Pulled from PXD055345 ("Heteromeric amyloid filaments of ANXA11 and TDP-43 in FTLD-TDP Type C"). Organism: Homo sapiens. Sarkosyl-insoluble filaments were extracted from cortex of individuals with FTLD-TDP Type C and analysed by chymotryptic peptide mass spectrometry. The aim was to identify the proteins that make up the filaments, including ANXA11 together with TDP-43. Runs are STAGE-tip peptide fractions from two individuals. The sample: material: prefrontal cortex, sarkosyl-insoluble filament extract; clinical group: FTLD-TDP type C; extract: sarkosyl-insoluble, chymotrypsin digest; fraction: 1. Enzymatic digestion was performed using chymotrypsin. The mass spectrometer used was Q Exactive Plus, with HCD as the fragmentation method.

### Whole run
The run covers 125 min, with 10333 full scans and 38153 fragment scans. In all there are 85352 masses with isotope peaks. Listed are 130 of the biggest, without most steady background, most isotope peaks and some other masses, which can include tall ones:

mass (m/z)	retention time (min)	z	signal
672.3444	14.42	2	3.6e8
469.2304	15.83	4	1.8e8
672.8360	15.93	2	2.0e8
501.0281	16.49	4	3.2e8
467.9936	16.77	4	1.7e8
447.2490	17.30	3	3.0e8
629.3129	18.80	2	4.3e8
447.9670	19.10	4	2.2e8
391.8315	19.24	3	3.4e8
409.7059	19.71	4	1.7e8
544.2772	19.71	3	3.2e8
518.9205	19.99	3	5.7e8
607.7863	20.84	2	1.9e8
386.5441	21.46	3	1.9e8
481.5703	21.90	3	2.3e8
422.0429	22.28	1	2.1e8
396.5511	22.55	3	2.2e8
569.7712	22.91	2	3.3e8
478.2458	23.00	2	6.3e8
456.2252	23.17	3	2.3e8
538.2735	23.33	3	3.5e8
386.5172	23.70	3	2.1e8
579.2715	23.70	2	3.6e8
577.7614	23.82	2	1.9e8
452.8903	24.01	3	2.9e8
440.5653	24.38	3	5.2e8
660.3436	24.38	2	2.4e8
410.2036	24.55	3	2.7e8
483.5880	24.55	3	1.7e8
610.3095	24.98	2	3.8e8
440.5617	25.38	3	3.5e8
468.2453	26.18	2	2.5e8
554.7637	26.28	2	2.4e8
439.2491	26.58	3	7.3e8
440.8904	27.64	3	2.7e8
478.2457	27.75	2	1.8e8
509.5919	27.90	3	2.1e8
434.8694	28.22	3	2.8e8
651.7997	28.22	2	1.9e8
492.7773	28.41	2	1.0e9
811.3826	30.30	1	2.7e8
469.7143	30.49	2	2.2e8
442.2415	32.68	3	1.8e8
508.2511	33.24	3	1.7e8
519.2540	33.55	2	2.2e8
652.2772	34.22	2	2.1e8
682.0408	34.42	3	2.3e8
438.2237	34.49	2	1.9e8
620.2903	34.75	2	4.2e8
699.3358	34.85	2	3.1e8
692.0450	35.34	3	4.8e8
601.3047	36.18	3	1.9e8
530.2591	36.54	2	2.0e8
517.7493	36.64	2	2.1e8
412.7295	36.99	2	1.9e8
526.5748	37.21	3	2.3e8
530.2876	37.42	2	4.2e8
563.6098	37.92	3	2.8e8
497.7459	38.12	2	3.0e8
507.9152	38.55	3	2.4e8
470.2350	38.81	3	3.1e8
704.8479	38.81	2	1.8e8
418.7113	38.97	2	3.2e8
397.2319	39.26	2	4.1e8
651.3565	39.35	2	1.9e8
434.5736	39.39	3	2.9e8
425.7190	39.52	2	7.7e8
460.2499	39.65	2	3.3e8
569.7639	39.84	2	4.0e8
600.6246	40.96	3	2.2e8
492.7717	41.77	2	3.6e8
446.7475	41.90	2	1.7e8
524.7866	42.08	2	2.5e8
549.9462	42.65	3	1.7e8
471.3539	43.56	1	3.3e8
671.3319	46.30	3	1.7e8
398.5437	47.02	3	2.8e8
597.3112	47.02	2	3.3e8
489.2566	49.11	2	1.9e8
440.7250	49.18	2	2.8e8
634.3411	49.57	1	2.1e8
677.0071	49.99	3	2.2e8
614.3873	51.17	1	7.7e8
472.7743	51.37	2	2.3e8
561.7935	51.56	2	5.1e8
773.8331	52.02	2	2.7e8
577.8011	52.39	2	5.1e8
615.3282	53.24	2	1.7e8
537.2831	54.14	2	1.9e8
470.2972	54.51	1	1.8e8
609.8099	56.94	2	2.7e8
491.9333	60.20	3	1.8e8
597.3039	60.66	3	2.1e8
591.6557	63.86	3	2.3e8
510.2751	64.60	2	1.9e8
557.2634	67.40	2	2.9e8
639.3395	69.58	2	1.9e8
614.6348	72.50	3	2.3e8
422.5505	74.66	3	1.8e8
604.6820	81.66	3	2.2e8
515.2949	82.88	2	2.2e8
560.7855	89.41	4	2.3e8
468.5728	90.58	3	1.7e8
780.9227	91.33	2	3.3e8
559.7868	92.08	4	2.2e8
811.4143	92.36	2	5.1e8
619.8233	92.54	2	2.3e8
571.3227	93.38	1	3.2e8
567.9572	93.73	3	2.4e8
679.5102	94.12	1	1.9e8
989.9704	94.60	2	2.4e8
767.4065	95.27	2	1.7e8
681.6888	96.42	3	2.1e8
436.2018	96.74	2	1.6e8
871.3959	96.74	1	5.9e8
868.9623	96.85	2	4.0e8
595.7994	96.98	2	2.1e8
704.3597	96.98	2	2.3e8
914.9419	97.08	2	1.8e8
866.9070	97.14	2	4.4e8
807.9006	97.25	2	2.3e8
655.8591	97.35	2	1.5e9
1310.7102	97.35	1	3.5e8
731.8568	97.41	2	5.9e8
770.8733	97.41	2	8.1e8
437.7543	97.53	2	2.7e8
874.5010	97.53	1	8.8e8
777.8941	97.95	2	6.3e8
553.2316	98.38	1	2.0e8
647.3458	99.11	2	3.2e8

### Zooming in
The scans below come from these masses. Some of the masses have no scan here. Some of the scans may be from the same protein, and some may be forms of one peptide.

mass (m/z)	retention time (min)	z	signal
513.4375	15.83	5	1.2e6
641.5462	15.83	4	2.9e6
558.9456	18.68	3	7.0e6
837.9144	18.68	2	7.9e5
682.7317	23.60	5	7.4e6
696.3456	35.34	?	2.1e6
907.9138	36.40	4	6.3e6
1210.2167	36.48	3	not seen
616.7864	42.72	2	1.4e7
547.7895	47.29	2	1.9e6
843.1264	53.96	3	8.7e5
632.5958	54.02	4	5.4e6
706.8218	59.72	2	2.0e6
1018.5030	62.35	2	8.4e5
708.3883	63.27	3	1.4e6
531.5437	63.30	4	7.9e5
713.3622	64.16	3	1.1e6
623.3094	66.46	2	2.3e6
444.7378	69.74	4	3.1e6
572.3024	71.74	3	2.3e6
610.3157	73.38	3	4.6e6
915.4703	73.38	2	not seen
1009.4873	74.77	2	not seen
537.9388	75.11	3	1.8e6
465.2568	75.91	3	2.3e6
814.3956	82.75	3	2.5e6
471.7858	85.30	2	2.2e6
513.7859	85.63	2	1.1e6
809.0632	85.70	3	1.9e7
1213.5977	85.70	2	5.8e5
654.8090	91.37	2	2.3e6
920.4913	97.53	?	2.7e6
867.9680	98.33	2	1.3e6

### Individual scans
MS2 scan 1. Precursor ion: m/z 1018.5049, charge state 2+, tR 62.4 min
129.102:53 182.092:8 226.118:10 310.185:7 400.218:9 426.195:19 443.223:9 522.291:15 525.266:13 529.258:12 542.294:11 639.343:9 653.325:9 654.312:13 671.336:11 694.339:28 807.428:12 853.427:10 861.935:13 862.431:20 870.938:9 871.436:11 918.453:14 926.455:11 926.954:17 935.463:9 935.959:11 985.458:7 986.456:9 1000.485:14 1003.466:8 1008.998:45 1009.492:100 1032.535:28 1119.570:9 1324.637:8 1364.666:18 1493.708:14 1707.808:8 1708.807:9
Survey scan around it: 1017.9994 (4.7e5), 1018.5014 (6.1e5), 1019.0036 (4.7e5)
Fragment matches:
182.09 → b2-H2O
226.12 → PQ internal
310.19 → b3-H2O
400.22 → GDKV internal
426.20 → b4-NH3
443.22 → b4
522.29 → y4
525.27 → b5-NH3
542.29 → b5
639.34 → PQIGDK internal
653.33 → b6-H2O
654.31 → b6-NH3
671.34 → b6
694.34 → y6
807.43 → y7
861.94 → b17-H2O²⁺
862.43 → b17-NH3²⁺
870.94 → b17²⁺
871.44 → b17²⁺ M+1
918.45 → y17²⁺
926.46 → b18-H2O²⁺
926.95 → b18-NH3²⁺
935.46 → b18²⁺
935.96 → b18²⁺ M+1
985.46 → b10-H2O
986.46 → b10-H2O M+1
1003.47 → b10
1009.00 → p-H2O²⁺
1009.49 → p-NH3²⁺
1032.54 → y9
1119.57 → y10
1324.64 → b13-NH3
1364.67 → y13
1493.71 → y14
1707.81 → y16
1708.81 → y16 M+1
Candidate peptides:
- QAKDVEGSTSPQIGDKVEF selected as M+1 - near certain

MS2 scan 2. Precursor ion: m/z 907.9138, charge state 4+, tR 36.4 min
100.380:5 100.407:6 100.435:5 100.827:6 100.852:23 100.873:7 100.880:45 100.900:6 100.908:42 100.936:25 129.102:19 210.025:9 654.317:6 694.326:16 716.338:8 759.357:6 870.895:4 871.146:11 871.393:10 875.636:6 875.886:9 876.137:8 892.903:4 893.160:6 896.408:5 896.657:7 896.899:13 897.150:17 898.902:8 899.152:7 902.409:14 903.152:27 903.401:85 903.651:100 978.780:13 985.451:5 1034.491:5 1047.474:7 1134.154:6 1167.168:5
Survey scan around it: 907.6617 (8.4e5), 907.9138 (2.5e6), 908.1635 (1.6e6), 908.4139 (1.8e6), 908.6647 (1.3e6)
Fragment matches:
654.32 → y20³⁺
694.33 → y8
716.34 → y22³⁺
759.36 → y23³⁺
875.64 → y34⁴⁺
875.89 → y34⁴⁺ M+1
876.14 → y34⁴⁺ M+2
902.41 → b8
903.15 → p-H2O⁴⁺
903.40 → p-NH3⁴⁺
903.65 → p-NH3⁴⁺ M+1
978.78 → b27³⁺
985.45 → y29³⁺
1047.47 → b18²⁺
1167.17 → y34³⁺
Candidate peptides:
- KTEEGEIDYSAEEGENRREATPRGGGDGGGGGRSF selected as M+1 - toss-up

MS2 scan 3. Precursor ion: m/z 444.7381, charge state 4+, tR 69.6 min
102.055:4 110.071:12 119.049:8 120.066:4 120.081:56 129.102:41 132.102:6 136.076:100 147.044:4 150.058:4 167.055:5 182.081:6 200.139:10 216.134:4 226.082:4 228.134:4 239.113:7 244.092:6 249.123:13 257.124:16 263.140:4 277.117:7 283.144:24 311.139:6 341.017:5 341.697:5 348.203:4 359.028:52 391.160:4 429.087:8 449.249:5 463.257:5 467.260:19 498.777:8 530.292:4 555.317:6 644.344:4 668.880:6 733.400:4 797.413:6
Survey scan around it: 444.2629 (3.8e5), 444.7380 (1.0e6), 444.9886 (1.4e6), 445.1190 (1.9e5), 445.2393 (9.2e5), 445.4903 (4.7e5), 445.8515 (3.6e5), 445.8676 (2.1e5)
Fragment matches: nothing assigned
Candidate peptides: unassigned

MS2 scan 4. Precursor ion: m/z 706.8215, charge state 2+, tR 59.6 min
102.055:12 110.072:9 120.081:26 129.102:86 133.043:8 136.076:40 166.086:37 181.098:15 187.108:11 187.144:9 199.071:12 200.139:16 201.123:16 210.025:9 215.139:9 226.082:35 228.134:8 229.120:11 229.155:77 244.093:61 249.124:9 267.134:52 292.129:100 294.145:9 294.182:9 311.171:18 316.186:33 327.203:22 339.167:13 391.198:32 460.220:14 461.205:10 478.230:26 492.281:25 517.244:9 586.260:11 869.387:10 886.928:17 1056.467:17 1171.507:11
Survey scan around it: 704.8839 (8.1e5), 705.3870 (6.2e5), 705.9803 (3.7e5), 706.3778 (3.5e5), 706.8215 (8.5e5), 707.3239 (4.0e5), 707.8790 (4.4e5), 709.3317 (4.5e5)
Fragment matches:
102.06 → a1
120.08 → immonium F
133.04 → immonium C(cam)
166.09 → y1
226.08 → b2-H2O
244.09 → b2
249.12 → y2-H2O
267.13 → y2
339.17 → b3-H2O
517.24 → KEC(+57.02)V internal
869.39 → b8-H2O
1056.47 → y9
Candidate peptides:
- ENIDSAKEC(+57.02)VTF - very likely

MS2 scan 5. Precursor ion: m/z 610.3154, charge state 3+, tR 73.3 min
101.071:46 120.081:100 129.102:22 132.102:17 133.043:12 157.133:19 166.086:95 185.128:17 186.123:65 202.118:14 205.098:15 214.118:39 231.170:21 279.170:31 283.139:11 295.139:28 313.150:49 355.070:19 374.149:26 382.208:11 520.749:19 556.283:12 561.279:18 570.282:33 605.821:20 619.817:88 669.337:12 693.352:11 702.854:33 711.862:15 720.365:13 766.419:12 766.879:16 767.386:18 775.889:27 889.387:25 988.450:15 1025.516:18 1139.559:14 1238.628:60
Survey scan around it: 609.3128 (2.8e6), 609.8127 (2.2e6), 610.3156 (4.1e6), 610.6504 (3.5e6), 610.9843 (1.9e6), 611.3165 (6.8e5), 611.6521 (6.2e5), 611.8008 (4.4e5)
Fragment matches:
101.07 → immonium Q
120.08 → immonium F
133.04 → immonium C(cam)
166.09 → y1
186.12 → a2
214.12 → b2
279.17 → y2
295.14 → PSQ-H2O internal
313.15 → PSQ internal
374.15 → b3
520.75 → b9²⁺
561.28 → b10-H2O²⁺
570.28 → b10²⁺
619.82 → b11²⁺
702.85 → b13-H2O²⁺
711.86 → b13²⁺
766.88 → b14-H2O²⁺
767.39 → b14-H2O²⁺ M+1
775.89 → b14²⁺
1139.56 → b10
1238.63 → b11
Candidate peptides:
- NVC(+57.02)VSKQHSVVPSQIF - near certain

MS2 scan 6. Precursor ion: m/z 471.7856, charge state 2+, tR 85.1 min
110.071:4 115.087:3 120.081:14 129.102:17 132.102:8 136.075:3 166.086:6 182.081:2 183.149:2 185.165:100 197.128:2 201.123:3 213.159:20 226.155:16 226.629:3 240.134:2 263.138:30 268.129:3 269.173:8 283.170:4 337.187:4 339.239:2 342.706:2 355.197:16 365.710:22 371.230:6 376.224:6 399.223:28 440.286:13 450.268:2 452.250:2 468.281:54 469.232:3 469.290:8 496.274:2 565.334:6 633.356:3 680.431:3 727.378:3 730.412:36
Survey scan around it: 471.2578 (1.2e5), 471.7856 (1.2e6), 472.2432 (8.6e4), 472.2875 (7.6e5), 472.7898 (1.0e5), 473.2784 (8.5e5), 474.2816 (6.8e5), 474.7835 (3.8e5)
Fragment matches:
120.08 → immonium F
166.09 → y1
185.17 → a2
213.16 → b2
226.16 → PK internal
263.14 → y2
337.19 → PKE-H2O internal
339.24 → IPK internal
355.20 → PKE internal
365.71 → y6²⁺
371.23 → KEL internal
376.22 → y3
468.28 → IPKE internal
565.33 → PKELP internal
633.36 → y5
680.43 → b6
730.41 → y6
Candidate peptides:
- VIPKELPF - near certain

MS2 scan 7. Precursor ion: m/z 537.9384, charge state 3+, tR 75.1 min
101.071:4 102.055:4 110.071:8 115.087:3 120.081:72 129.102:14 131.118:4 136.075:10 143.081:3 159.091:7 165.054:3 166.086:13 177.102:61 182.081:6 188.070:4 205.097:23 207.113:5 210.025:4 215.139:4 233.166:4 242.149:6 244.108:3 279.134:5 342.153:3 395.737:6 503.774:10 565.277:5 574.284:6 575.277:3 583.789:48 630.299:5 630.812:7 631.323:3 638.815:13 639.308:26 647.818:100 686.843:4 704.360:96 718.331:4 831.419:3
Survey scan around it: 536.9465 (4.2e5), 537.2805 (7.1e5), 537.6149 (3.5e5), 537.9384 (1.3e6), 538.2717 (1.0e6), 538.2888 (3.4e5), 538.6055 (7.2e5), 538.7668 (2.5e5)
Fragment matches:
101.07 → immonium Q
102.06 → immonium E
120.08 → immonium F
166.09 → y1
177.10 → a2
205.10 → b2
242.15 → IQ internal
395.74 → y6²⁺
503.77 → y8²⁺
575.28 → y9-NH3²⁺
583.79 → y9²⁺
638.82 → y10-H2O²⁺
639.31 → y10-NH3²⁺
647.82 → y10²⁺
704.36 → y11²⁺
Candidate peptides:
- GFIQC(+57.02)SERQARLF - near certain

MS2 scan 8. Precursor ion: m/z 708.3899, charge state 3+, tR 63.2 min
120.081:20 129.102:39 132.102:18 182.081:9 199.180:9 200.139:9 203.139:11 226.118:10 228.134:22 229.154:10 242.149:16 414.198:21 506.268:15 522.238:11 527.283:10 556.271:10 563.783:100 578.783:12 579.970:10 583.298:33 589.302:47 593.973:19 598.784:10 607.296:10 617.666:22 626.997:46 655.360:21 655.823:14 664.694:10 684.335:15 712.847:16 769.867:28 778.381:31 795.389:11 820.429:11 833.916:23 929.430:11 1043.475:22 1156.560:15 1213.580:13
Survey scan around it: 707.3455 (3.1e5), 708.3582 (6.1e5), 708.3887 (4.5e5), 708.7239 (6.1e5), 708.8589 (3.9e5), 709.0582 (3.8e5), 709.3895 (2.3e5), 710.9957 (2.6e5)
Fragment matches:
132.10 → y1
506.27 → b9²⁺
563.78 → b10²⁺
655.82 → b12²⁺
684.34 → b13²⁺
712.85 → b14²⁺
769.87 → b15²⁺
833.92 → b16²⁺
Candidate peptides:
- RITRPGNTDDPSGGNKVLLL - very likely

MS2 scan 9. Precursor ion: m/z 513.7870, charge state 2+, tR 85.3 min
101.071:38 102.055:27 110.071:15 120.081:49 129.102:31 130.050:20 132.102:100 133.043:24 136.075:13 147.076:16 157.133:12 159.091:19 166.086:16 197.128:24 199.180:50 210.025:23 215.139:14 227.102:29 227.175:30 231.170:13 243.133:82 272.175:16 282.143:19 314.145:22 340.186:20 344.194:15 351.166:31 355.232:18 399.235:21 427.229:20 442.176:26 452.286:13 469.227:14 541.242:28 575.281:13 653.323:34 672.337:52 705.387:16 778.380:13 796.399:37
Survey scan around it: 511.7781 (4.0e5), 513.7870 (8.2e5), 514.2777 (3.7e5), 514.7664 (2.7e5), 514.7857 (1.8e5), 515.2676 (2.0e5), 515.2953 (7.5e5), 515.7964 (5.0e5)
Fragment matches:
101.07 → immonium Q
132.10 → y1
133.04 → immonium C(cam)
199.18 → a2
227.18 → b2
231.17 → y2
282.14 → PPS internal
355.23 → b3
442.18 → PPSC(+57.02) internal
452.29 → b4
541.24 → PPSC(+57.02)V internal
575.28 → y5
672.34 → y6
796.40 → b7
Candidate peptides:
- IIQPPSC(+57.02)VL - near certain

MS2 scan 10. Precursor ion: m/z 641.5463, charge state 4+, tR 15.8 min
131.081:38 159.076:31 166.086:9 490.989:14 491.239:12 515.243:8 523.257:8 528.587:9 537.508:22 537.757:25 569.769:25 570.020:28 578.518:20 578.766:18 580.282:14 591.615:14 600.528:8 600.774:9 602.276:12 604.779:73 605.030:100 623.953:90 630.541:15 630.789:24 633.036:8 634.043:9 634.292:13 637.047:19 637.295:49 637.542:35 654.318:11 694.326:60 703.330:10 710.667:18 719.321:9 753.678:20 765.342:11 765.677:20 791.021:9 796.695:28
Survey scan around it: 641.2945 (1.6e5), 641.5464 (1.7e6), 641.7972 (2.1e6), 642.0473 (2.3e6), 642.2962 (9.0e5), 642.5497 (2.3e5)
Fragment matches:
131.08 → a2
159.08 → b2
166.09 → y1
515.24 → b9²⁺
523.26 → y5
528.59 → b14³⁺
569.77 → y23⁴⁺
570.02 → y23⁴⁺ M+1
580.28 → y6
623.95 → b18³⁺
637.05 → p-H2O⁴⁺
637.30 → p-H2O⁴⁺ M+1
637.54 → p-H2O⁴⁺ M+2
654.32 → y20³⁺
694.33 → y8
703.33 → y16²⁺
Candidate peptides:
- SAEEGENRREATPRGGGDGGGGGRSF - very likely

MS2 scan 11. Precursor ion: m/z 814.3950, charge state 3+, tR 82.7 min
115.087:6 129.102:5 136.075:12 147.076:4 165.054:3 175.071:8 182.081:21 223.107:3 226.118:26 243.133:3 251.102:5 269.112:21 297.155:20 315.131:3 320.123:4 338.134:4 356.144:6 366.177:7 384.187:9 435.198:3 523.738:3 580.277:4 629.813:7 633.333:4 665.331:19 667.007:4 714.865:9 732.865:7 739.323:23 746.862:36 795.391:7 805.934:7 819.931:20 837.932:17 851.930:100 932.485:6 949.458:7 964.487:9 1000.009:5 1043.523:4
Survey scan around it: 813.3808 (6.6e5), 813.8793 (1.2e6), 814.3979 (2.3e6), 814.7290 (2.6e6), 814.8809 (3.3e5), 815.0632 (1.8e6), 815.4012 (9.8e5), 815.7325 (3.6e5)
Fragment matches:
136.08 → immonium Y
147.08 → SS-CO internal
175.07 → SS internal
182.08 → y1
226.12 → PQ internal
243.13 → EL internal
251.10 → y2-H2O
269.11 → y2
297.16 → PQA internal
338.13 → y3-H2O
356.14 → y3
384.19 → PQAS internal
523.74 → b9²⁺
580.28 → b10²⁺
629.81 → b11²⁺
665.33 → b12²⁺
739.32 → y7
746.86 → b13²⁺
795.39 → b14²⁺
851.93 → b15²⁺
949.46 → y9
964.49 → b17²⁺
1000.01 → b18²⁺
1043.52 → b19²⁺
Candidate peptides:
- RM(+15.99)GSRDTPELVAYPLPQASSSY - near certain

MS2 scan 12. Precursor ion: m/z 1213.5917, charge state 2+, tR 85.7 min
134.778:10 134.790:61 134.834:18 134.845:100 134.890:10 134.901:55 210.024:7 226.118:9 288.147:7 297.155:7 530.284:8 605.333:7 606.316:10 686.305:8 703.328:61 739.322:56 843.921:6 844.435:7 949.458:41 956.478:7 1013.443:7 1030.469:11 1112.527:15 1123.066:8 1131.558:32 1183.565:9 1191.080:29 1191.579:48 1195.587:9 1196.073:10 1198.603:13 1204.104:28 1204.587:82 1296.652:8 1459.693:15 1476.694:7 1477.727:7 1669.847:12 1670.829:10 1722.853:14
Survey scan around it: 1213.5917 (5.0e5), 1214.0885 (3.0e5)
Fragment matches:
226.12 → PQ internal
288.15 → b2
297.16 → PQA internal
686.31 → b6-NH3
703.33 → b6
739.32 → y7
949.46 → y9
956.48 → b17²⁺
1013.44 → b9-NH3
1030.47 → b9
1112.53 → y10
1183.57 → y11
1204.59 → p-NH3²⁺
1459.69 → b13-NH3
1722.85 → y16
Candidate peptides:
- RMGSRDTPELVAYPLPQASSSY selected as M+1 - very likely

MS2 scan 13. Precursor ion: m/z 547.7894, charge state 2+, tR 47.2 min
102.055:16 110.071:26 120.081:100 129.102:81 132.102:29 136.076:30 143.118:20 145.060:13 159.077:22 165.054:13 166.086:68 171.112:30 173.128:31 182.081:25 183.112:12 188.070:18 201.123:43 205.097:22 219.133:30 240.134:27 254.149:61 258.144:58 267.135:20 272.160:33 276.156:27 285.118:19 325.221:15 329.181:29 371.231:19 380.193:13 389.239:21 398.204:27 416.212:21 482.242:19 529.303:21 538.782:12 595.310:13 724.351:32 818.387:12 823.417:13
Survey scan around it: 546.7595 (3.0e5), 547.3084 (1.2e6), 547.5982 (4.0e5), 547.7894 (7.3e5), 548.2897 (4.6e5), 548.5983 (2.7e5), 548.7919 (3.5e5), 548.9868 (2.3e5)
Fragment matches:
102.06 → immonium E
120.08 → immonium F
143.12 → a2
166.09 → y1
171.11 → b2
240.13 → GTV-H2O internal
254.15 → b3-H2O
258.14 → GTV internal
267.14 → y2
272.16 → b3
329.18 → KEA internal
371.23 → b4
482.24 → y9-H2O²⁺
538.78 → p-H2O²⁺
595.31 → y5
724.35 → y6
823.42 → y7
Candidate peptides:
- LGTVEKEATF - likely
- IGTVTFEQSI - long shot
Different peptides fit this precursor.

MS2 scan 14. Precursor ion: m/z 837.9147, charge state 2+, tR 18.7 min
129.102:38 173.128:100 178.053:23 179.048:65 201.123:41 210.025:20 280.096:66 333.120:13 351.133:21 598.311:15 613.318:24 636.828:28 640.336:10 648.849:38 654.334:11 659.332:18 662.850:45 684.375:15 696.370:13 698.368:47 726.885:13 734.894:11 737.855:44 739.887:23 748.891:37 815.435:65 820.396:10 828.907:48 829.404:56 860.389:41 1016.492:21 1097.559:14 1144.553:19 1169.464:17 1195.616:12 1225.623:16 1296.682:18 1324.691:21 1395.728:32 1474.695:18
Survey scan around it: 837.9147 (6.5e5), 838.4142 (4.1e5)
Fragment matches:
173.13 → a2
179.05 → y1
201.12 → b2
280.10 → y2
333.12 → y3-H2O
351.13 → y3
613.32 → b11²⁺
636.83 → y11²⁺
654.33 → b12-NH3²⁺
659.33 → b6
662.85 → b12²⁺
698.37 → b13²⁺
737.86 → y13²⁺
739.89 → b14-H2O²⁺
748.89 → b14²⁺
815.44 → b7
828.91 → p-H2O²⁺
829.40 → p-NH3²⁺
860.39 → y8
1016.49 → y9
1097.56 → b10
1144.55 → y10
1225.62 → b11
1324.69 → b12
1395.73 → b13
1474.70 → y13
Candidate peptides:
- SISDKQRPGQQVATC(+57.02) - near certain

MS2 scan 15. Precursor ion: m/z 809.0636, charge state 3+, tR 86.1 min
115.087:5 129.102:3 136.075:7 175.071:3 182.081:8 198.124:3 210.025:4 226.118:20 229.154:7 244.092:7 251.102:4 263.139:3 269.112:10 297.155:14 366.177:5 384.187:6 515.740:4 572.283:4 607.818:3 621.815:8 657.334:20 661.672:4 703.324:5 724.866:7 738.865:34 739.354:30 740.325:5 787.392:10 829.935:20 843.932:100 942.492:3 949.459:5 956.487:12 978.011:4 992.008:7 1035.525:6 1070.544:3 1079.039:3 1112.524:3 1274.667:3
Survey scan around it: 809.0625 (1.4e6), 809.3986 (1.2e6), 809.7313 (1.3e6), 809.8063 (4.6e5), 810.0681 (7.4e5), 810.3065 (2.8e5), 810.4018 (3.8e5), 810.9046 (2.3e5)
Relative to scan 11, the neutral mass is about 15.99 Da lighter. Recurring here: scan 11's y1, y2 and y9. Shifted by that mass, divided by the ion's charge: that scan's b9²⁺ to 515.74, b10²⁺ to 572.28, b11²⁺ to 621.82, b12²⁺ to 657.33, b13²⁺ to 738.87.
Fragment matches:
136.08 → immonium Y
175.07 → SS internal
182.08 → y1
198.12 → PQ-CO internal
226.12 → PQ internal
251.10 → y2-H2O
269.11 → y2
297.16 → PQA internal
384.19 → PQAS internal
515.74 → b9²⁺
572.28 → b10²⁺
621.82 → b11²⁺
657.33 → b12²⁺
703.32 → b6
738.87 → b13²⁺
787.39 → b14²⁺
843.93 → b15²⁺
949.46 → y9
956.49 → b17²⁺
992.01 → b18²⁺
1035.53 → b19²⁺
1079.04 → b20²⁺
1112.52 → y10
Candidate peptides:
- RMGSRDTPELVAYPLPQASSSY - near certain

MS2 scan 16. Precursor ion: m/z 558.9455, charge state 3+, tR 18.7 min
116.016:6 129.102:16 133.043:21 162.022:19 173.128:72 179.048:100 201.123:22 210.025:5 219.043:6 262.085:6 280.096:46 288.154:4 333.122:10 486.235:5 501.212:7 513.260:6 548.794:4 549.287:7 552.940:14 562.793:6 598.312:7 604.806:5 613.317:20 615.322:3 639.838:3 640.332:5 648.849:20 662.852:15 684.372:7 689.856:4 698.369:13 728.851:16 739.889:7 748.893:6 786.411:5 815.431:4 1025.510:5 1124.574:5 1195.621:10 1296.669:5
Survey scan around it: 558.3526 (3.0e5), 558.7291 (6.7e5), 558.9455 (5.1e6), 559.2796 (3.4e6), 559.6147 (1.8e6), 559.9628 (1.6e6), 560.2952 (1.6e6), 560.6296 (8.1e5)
Same neutral mass as scan 14, in a different charge state and at about the same time. Recurring here: scan 14's b2, b7, b11²⁺, b12²⁺, b13²⁺, b14²⁺, y1 and y2.
Fragment matches:
133.04 → immonium C(cam)
173.13 → a2
179.05 → y1
201.12 → b2
262.09 → y2-H2O
280.10 → y2
288.15 → b3
333.12 → y3-H2O
513.26 → b5-H2O
549.29 → b10²⁺
552.94 → p-H2O³⁺
604.81 → b11-NH3²⁺
613.32 → b11²⁺
662.85 → b12²⁺
689.86 → b13-NH3²⁺
698.37 → b13²⁺
728.85 → y13-H2O²⁺
739.89 → b14-H2O²⁺
748.89 → b14²⁺
815.43 → b7
Candidate peptides:
- SISDKQRPGQQVATC(+57.02) - near certain

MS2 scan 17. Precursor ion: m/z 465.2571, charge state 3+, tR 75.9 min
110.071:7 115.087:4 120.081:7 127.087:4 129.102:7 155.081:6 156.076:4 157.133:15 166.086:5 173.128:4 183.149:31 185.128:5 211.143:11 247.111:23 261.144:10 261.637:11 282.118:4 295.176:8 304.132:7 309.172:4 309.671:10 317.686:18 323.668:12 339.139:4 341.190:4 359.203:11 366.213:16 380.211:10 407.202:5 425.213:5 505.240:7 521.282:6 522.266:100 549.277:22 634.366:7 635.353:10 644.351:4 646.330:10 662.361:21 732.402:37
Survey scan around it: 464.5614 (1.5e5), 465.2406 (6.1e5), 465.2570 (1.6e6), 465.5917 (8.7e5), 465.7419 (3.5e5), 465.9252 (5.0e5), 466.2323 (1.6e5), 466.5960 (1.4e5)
Fragment matches:
110.07 → immonium H
127.09 → GP-CO internal
155.08 → GP internal
183.15 → PL-CO internal
211.14 → PL internal
261.64 → y4²⁺
282.12 → b3
309.17 → y5-H2O²⁺
339.14 → b4
341.19 → PSR internal
380.21 → b8²⁺
407.20 → y3-H2O
425.21 → y3
505.24 → y4-NH3
521.28 → a6
522.27 → y4
549.28 → b6
634.37 → a7
635.35 → y5
644.35 → b7-H2O
662.36 → b7
732.40 → y6
Candidate peptides:
- GSHGPLLPLPSRY - near certain

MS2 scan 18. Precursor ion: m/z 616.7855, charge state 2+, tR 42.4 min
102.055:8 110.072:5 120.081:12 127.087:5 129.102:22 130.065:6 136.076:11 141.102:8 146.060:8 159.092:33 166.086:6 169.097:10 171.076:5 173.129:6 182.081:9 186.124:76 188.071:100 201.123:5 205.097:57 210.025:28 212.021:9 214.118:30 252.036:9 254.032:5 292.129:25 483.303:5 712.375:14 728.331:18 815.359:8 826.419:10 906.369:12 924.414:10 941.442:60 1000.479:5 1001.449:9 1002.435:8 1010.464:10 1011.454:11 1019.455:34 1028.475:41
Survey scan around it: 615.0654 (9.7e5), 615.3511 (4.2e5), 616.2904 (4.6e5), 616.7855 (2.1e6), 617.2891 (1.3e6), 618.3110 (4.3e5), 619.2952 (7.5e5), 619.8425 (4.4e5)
Fragment matches:
159.09 → immonium W
186.12 → a2
205.10 → y1
214.12 → b2
292.13 → y2
483.30 → b4
712.38 → b6
826.42 → b7
906.37 → y7
924.41 → b8-NH3
941.44 → b8
1000.48 → a9
1001.45 → y8-H2O
1002.44 → y8-NH3
1010.46 → b9-H2O
1011.45 → b9-NH3
1019.46 → y8
1028.48 → b9
Candidate peptides:
- NVIRNDNDSW - near certain

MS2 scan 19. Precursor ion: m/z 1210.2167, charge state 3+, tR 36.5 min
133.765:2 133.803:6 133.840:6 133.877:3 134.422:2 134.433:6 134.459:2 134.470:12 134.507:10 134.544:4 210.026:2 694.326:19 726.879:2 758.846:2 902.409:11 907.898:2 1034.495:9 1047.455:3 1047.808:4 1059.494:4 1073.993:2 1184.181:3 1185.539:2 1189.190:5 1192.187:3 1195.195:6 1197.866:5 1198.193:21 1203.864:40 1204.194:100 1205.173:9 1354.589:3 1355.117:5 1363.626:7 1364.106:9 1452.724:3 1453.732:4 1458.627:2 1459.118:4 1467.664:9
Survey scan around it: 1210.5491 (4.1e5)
Fragment matches:
694.33 → y8
758.85 → y17-H2O²⁺
902.41 → b8
1047.46 → b18²⁺
1073.99 → y22²⁺
1203.86 → p-H2O³⁺
1204.19 → p-NH3³⁺
1354.59 → y27-H2O²⁺
1355.12 → y27-NH3²⁺
1363.63 → y27²⁺
1458.63 → b27-H2O²⁺
1459.12 → b27-NH3²⁺
1467.66 → b27²⁺
Candidate peptides:
- KTEEGEIDYSAEEGENRREATPRGGGDGGGGGRSF selected as M+1 - toss-up

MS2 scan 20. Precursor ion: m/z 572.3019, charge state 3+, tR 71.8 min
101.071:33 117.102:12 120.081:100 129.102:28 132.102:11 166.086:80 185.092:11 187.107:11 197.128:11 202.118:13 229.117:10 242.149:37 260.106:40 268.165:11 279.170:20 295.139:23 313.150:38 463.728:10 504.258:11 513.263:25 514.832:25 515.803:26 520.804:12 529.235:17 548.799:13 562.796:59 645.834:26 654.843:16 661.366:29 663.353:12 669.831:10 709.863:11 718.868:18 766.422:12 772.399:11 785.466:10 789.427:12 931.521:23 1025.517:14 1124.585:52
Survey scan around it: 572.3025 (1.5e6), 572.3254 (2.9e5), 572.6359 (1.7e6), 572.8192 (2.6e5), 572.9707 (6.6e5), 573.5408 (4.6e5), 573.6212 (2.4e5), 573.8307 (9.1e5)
Relative to scan 5, the neutral mass is about 114.04 Da lighter. The peaks in common include that scan's y1 and y2. Shifted by that mass, divided by the ion's charge: scan 5's b3 to 260.11 (b2 here), b9²⁺ to 463.73 (b8²⁺ here), b10 to 1025.52 (b9 here), b10²⁺ to 513.26 (b9²⁺ here), b11 to 1124.59 (b10 here).
Fragment matches:
101.07 → immonium Q
120.08 → immonium F
166.09 → y1
185.09 → PS internal
187.11 → VS internal
197.13 → VP internal
242.15 → QI internal
260.11 → b2
279.17 → y2
295.14 → PSQ-H2O internal
313.15 → PSQ internal
463.73 → b8²⁺
504.26 → b9-H2O²⁺
513.26 → b9²⁺
562.80 → b10²⁺
645.83 → b12-H2O²⁺
654.84 → b12²⁺
709.86 → b13-H2O²⁺
718.87 → b13²⁺
1025.52 → b9
1124.59 → b10
Candidate peptides:
- VC(+57.02)VSKQHSVVPSQIF - near certain

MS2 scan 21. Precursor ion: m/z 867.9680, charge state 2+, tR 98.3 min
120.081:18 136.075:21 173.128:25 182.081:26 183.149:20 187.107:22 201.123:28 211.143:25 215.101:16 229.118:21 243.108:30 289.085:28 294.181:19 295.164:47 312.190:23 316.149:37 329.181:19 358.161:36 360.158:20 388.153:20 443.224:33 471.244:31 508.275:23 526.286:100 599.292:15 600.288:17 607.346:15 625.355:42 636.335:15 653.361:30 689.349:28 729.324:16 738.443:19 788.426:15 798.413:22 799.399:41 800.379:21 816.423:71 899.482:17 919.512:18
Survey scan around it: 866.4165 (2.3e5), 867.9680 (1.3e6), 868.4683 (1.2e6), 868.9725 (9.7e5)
Fragment matches:
136.08 → immonium Y
173.13 → a2
182.08 → y1
201.12 → b2
294.18 → PIT-H2O internal
295.16 → y2
312.19 → PIT internal
316.15 → TVD internal
329.18 → b3
443.22 → b4
526.29 → PITVD internal
625.36 → PITVDV internal
636.34 → b6-NH3
653.36 → b6
788.43 → a7
798.41 → b7-H2O
799.40 → b7-NH3
816.42 → b7
919.51 → y8
Candidate peptides:
- SIQNPLYPITVDVLY - near certain

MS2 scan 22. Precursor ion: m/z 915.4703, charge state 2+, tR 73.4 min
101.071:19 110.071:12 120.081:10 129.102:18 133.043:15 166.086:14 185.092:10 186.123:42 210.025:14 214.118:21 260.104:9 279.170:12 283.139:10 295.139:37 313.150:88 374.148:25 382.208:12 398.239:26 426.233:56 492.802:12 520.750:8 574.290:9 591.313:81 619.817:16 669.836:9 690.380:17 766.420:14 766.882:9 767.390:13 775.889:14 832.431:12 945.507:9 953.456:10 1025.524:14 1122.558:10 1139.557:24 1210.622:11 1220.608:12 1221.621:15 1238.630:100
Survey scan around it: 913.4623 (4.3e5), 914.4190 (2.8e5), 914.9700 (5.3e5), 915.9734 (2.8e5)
Fragment matches:
101.07 → immonium Q
110.07 → immonium H
120.08 → immonium F
133.04 → immonium C(cam)
166.09 → y1
185.09 → PS internal
186.12 → a2
214.12 → b2
260.10 → VC(+57.02) internal
279.17 → y2
295.14 → PSQ-H2O internal
313.15 → PSQ internal
374.15 → b3
426.23 → PSQI internal
520.75 → b9²⁺
574.29 → y5-NH3
591.31 → y5
619.82 → b11²⁺
690.38 → y6
766.88 → b14-H2O²⁺
767.39 → b14-H2O²⁺ M+1
775.89 → b14²⁺
832.43 → b15²⁺
953.46 → b8
1139.56 → b10
1220.61 → b11-H2O
1221.62 → b11-H2O M+1
1238.63 → b11
Candidate peptides:
- NVC(+57.02)VSKQHSVVPSQIF selected as M+1 - near certain

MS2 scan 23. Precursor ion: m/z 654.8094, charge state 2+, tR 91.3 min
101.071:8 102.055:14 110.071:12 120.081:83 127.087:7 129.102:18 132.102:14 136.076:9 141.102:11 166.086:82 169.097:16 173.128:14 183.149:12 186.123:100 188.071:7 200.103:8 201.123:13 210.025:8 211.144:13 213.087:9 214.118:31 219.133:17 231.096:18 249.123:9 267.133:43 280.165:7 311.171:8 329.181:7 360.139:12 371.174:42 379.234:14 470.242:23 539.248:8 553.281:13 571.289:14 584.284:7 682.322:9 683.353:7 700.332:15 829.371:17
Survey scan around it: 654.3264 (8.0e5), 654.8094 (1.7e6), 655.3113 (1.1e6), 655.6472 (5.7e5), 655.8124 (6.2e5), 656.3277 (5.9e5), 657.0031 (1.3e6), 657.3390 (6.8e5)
Fragment matches:
102.06 → immonium E
120.08 → immonium F
166.09 → y1
173.13 → VT-CO internal
183.15 → PL-CO internal
186.12 → a2
201.12 → VT internal
211.14 → PL internal
213.09 → TE-H2O internal
214.12 → b2
231.10 → TE internal
249.12 → y2-H2O
267.13 → y2
311.17 → b3
360.14 → TEE internal
371.17 → PLC(+57.02) internal
470.24 → VPLC(+57.02) internal
571.29 → PLC(+57.02)VT internal
584.28 → b5
683.35 → b6
700.33 → PLC(+57.02)VTE internal
Candidate peptides:
- NVPLC(+57.02)VTEETF - near certain

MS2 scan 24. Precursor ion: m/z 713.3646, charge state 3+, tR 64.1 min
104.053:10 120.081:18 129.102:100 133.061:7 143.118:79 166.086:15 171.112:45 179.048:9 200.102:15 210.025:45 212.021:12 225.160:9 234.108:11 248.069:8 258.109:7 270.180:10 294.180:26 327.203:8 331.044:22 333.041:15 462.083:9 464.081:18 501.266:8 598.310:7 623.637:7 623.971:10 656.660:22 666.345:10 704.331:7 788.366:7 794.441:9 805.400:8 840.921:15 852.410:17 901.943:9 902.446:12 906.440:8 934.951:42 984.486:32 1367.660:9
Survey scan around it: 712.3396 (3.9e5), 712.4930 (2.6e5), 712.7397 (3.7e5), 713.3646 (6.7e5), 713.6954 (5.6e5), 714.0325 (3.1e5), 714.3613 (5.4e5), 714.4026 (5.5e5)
Fragment matches:
104.05 → immonium M
120.08 → immonium F
143.12 → a2
166.09 → y1
171.11 → b2
270.18 → b3
294.18 → y2
327.20 → b4
598.31 → y10²⁺
623.64 → y17³⁺
623.97 → y17³⁺ M+1
656.66 → y18³⁺
666.35 → y6
794.44 → y7
805.40 → y14²⁺
840.92 → y15²⁺
906.44 → y16²⁺
934.95 → y17²⁺
984.49 → y18²⁺
1367.66 → y12
Candidate peptides:
- GIVGMANKGDC(+57.02)LQKGESVKF - near certain

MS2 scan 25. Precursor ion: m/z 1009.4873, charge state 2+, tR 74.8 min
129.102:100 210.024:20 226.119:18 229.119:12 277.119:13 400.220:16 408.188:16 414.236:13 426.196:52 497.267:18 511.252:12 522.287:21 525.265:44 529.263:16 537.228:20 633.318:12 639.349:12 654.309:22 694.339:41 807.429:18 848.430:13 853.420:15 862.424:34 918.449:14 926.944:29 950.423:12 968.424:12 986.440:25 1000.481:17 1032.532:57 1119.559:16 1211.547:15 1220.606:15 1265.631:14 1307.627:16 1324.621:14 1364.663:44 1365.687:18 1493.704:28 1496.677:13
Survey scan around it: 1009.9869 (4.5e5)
Fragment matches:
226.12 → PQ internal
229.12 → VE internal
277.12 → y2-H2O
400.22 → GDKV internal
408.19 → b4-H2O
414.24 → AKDV internal
426.20 → b4
497.27 → a5
511.25 → PQIGD internal
522.29 → y4
525.27 → b5
654.31 → b6
694.34 → y6
807.43 → y7
853.42 → b17-H2O²⁺
862.42 → b17²⁺
918.45 → y17²⁺
926.94 → b18²⁺
968.42 → b10-H2O
986.44 → b10
1000.48 → p-H2O²⁺
1032.53 → y9
1119.56 → y10
1211.55 → b12
1220.61 → y11
1307.63 → y12
1324.62 → b13
1364.66 → y13
1493.70 → y14
1496.68 → b15
Candidate peptides:
- (-17.03)-QAKDVEGSTSPQIGDKVEF - near certain

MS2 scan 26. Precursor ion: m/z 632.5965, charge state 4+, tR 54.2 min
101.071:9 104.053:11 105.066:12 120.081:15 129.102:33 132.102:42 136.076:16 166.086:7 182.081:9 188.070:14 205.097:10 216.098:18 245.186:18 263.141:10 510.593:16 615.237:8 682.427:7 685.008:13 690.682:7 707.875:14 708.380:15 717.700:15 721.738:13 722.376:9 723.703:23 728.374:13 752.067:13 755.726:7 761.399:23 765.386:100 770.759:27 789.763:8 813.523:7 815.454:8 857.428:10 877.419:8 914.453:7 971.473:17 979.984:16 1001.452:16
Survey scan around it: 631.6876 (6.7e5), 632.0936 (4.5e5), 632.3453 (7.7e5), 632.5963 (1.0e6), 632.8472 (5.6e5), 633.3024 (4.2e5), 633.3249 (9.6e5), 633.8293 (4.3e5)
Fragment matches:
132.10 → y1
216.10 → NT internal
245.19 → y2
510.59 → b14³⁺
690.68 → b20³⁺
707.88 → b13²⁺
708.38 → b13²⁺ M+1
723.70 → b21³⁺
761.40 → b22³⁺
765.39 → b14²⁺
813.52 → y8
857.43 → b16²⁺
877.42 → b17-NH3²⁺
914.45 → b18²⁺
971.47 → b19²⁺
Candidate peptides:
- STSKRITRPGNTDDPSGGNKVLLL selected as M+1 - very likely

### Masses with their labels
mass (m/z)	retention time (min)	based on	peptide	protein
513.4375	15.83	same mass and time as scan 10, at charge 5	SAEEGENRREATPRGGGDGGGGGRSF	HNRNPLL
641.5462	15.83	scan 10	SAEEGENRREATPRGGGDGGGGGRSF	HNRNPLL
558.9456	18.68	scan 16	SISDKQRPGQQVATC(+57.02)	CSDE1
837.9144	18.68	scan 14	SISDKQRPGQQVATC(+57.02)	CSDE1
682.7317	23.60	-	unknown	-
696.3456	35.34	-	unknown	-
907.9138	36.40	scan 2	KTEEGEIDYSAEEGENRREATPRGGGDGGGGGRSF selected as M+1 (uncertain)	HNRNPLL, if the peptide is right
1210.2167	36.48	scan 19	KTEEGEIDYSAEEGENRREATPRGGGDGGGGGRSF selected as M+1 (uncertain)	HNRNPLL, if the peptide is right
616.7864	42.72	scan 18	NVIRNDNDSW	HNRNPLL
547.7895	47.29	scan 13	LGTVEKEATF (uncertain)	CSDE1, if the peptide is right
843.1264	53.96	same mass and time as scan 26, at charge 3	STSKRITRPGNTDDPSGGNKVLLL selected as M+1	HNRNPLL
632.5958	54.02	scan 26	STSKRITRPGNTDDPSGGNKVLLL selected as M+1	HNRNPLL
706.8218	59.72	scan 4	ENIDSAKEC(+57.02)VTF	HNRNPLL
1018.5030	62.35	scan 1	QAKDVEGSTSPQIGDKVEF selected as M+1	CSDE1
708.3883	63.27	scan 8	RITRPGNTDDPSGGNKVLLL	HNRNPLL
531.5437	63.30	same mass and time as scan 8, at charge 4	RITRPGNTDDPSGGNKVLLL	HNRNPLL
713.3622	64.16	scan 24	GIVGMANKGDC(+57.02)LQKGESVKF	CSDE1
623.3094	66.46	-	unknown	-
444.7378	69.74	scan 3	unknown	-
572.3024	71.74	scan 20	VC(+57.02)VSKQHSVVPSQIF	HNRNPLL
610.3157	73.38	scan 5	NVC(+57.02)VSKQHSVVPSQIF	HNRNPLL
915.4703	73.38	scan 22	NVC(+57.02)VSKQHSVVPSQIF selected as M+1	HNRNPLL
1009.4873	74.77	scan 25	(-17.03)-QAKDVEGSTSPQIGDKVEF	CSDE1
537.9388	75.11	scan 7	GFIQC(+57.02)SERQARLF	CSDE1
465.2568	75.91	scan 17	GSHGPLLPLPSRY	HNRNPLL
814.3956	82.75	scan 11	RM(+15.99)GSRDTPELVAYPLPQASSSY	HNRNPLL
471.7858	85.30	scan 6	VIPKELPF	CSDE1
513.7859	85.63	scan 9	IIQPPSC(+57.02)VL	HNRNPLL
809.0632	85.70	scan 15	RMGSRDTPELVAYPLPQASSSY	HNRNPLL
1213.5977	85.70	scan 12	RMGSRDTPELVAYPLPQASSSY selected as M+1	HNRNPLL
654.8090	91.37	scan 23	NVPLC(+57.02)VTEETF	HNRNPLL
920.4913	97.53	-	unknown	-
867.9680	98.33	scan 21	SIQNPLYPITVDVLY	HNRNPLL

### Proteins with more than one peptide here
- Scans 1, 6, 7, 14, 16, 24 and 25: 5 peptides of Cold shock domain-containing protein E1 (CSDE1, O75534). These scans cover residues 38-50, 292-299, 473-506 and 635-654 of its 798 residues. Scan 13 may belong here too.
- Scans 4, 5, 8, 9, 10, 11, 12, 15, 17, 18, 20, 21, 22, 23 and 26: 12 peptides of Heterogeneous nuclear ribonucleoprotein L-like (HNRNPLL, Q8WVV9). These scans cover residues 35-60, 119-130, 148-186, 248-257, 292-326, 403-418, 448-456 and 460-470 of its 542 residues. Scans 2 and 19 may belong here too.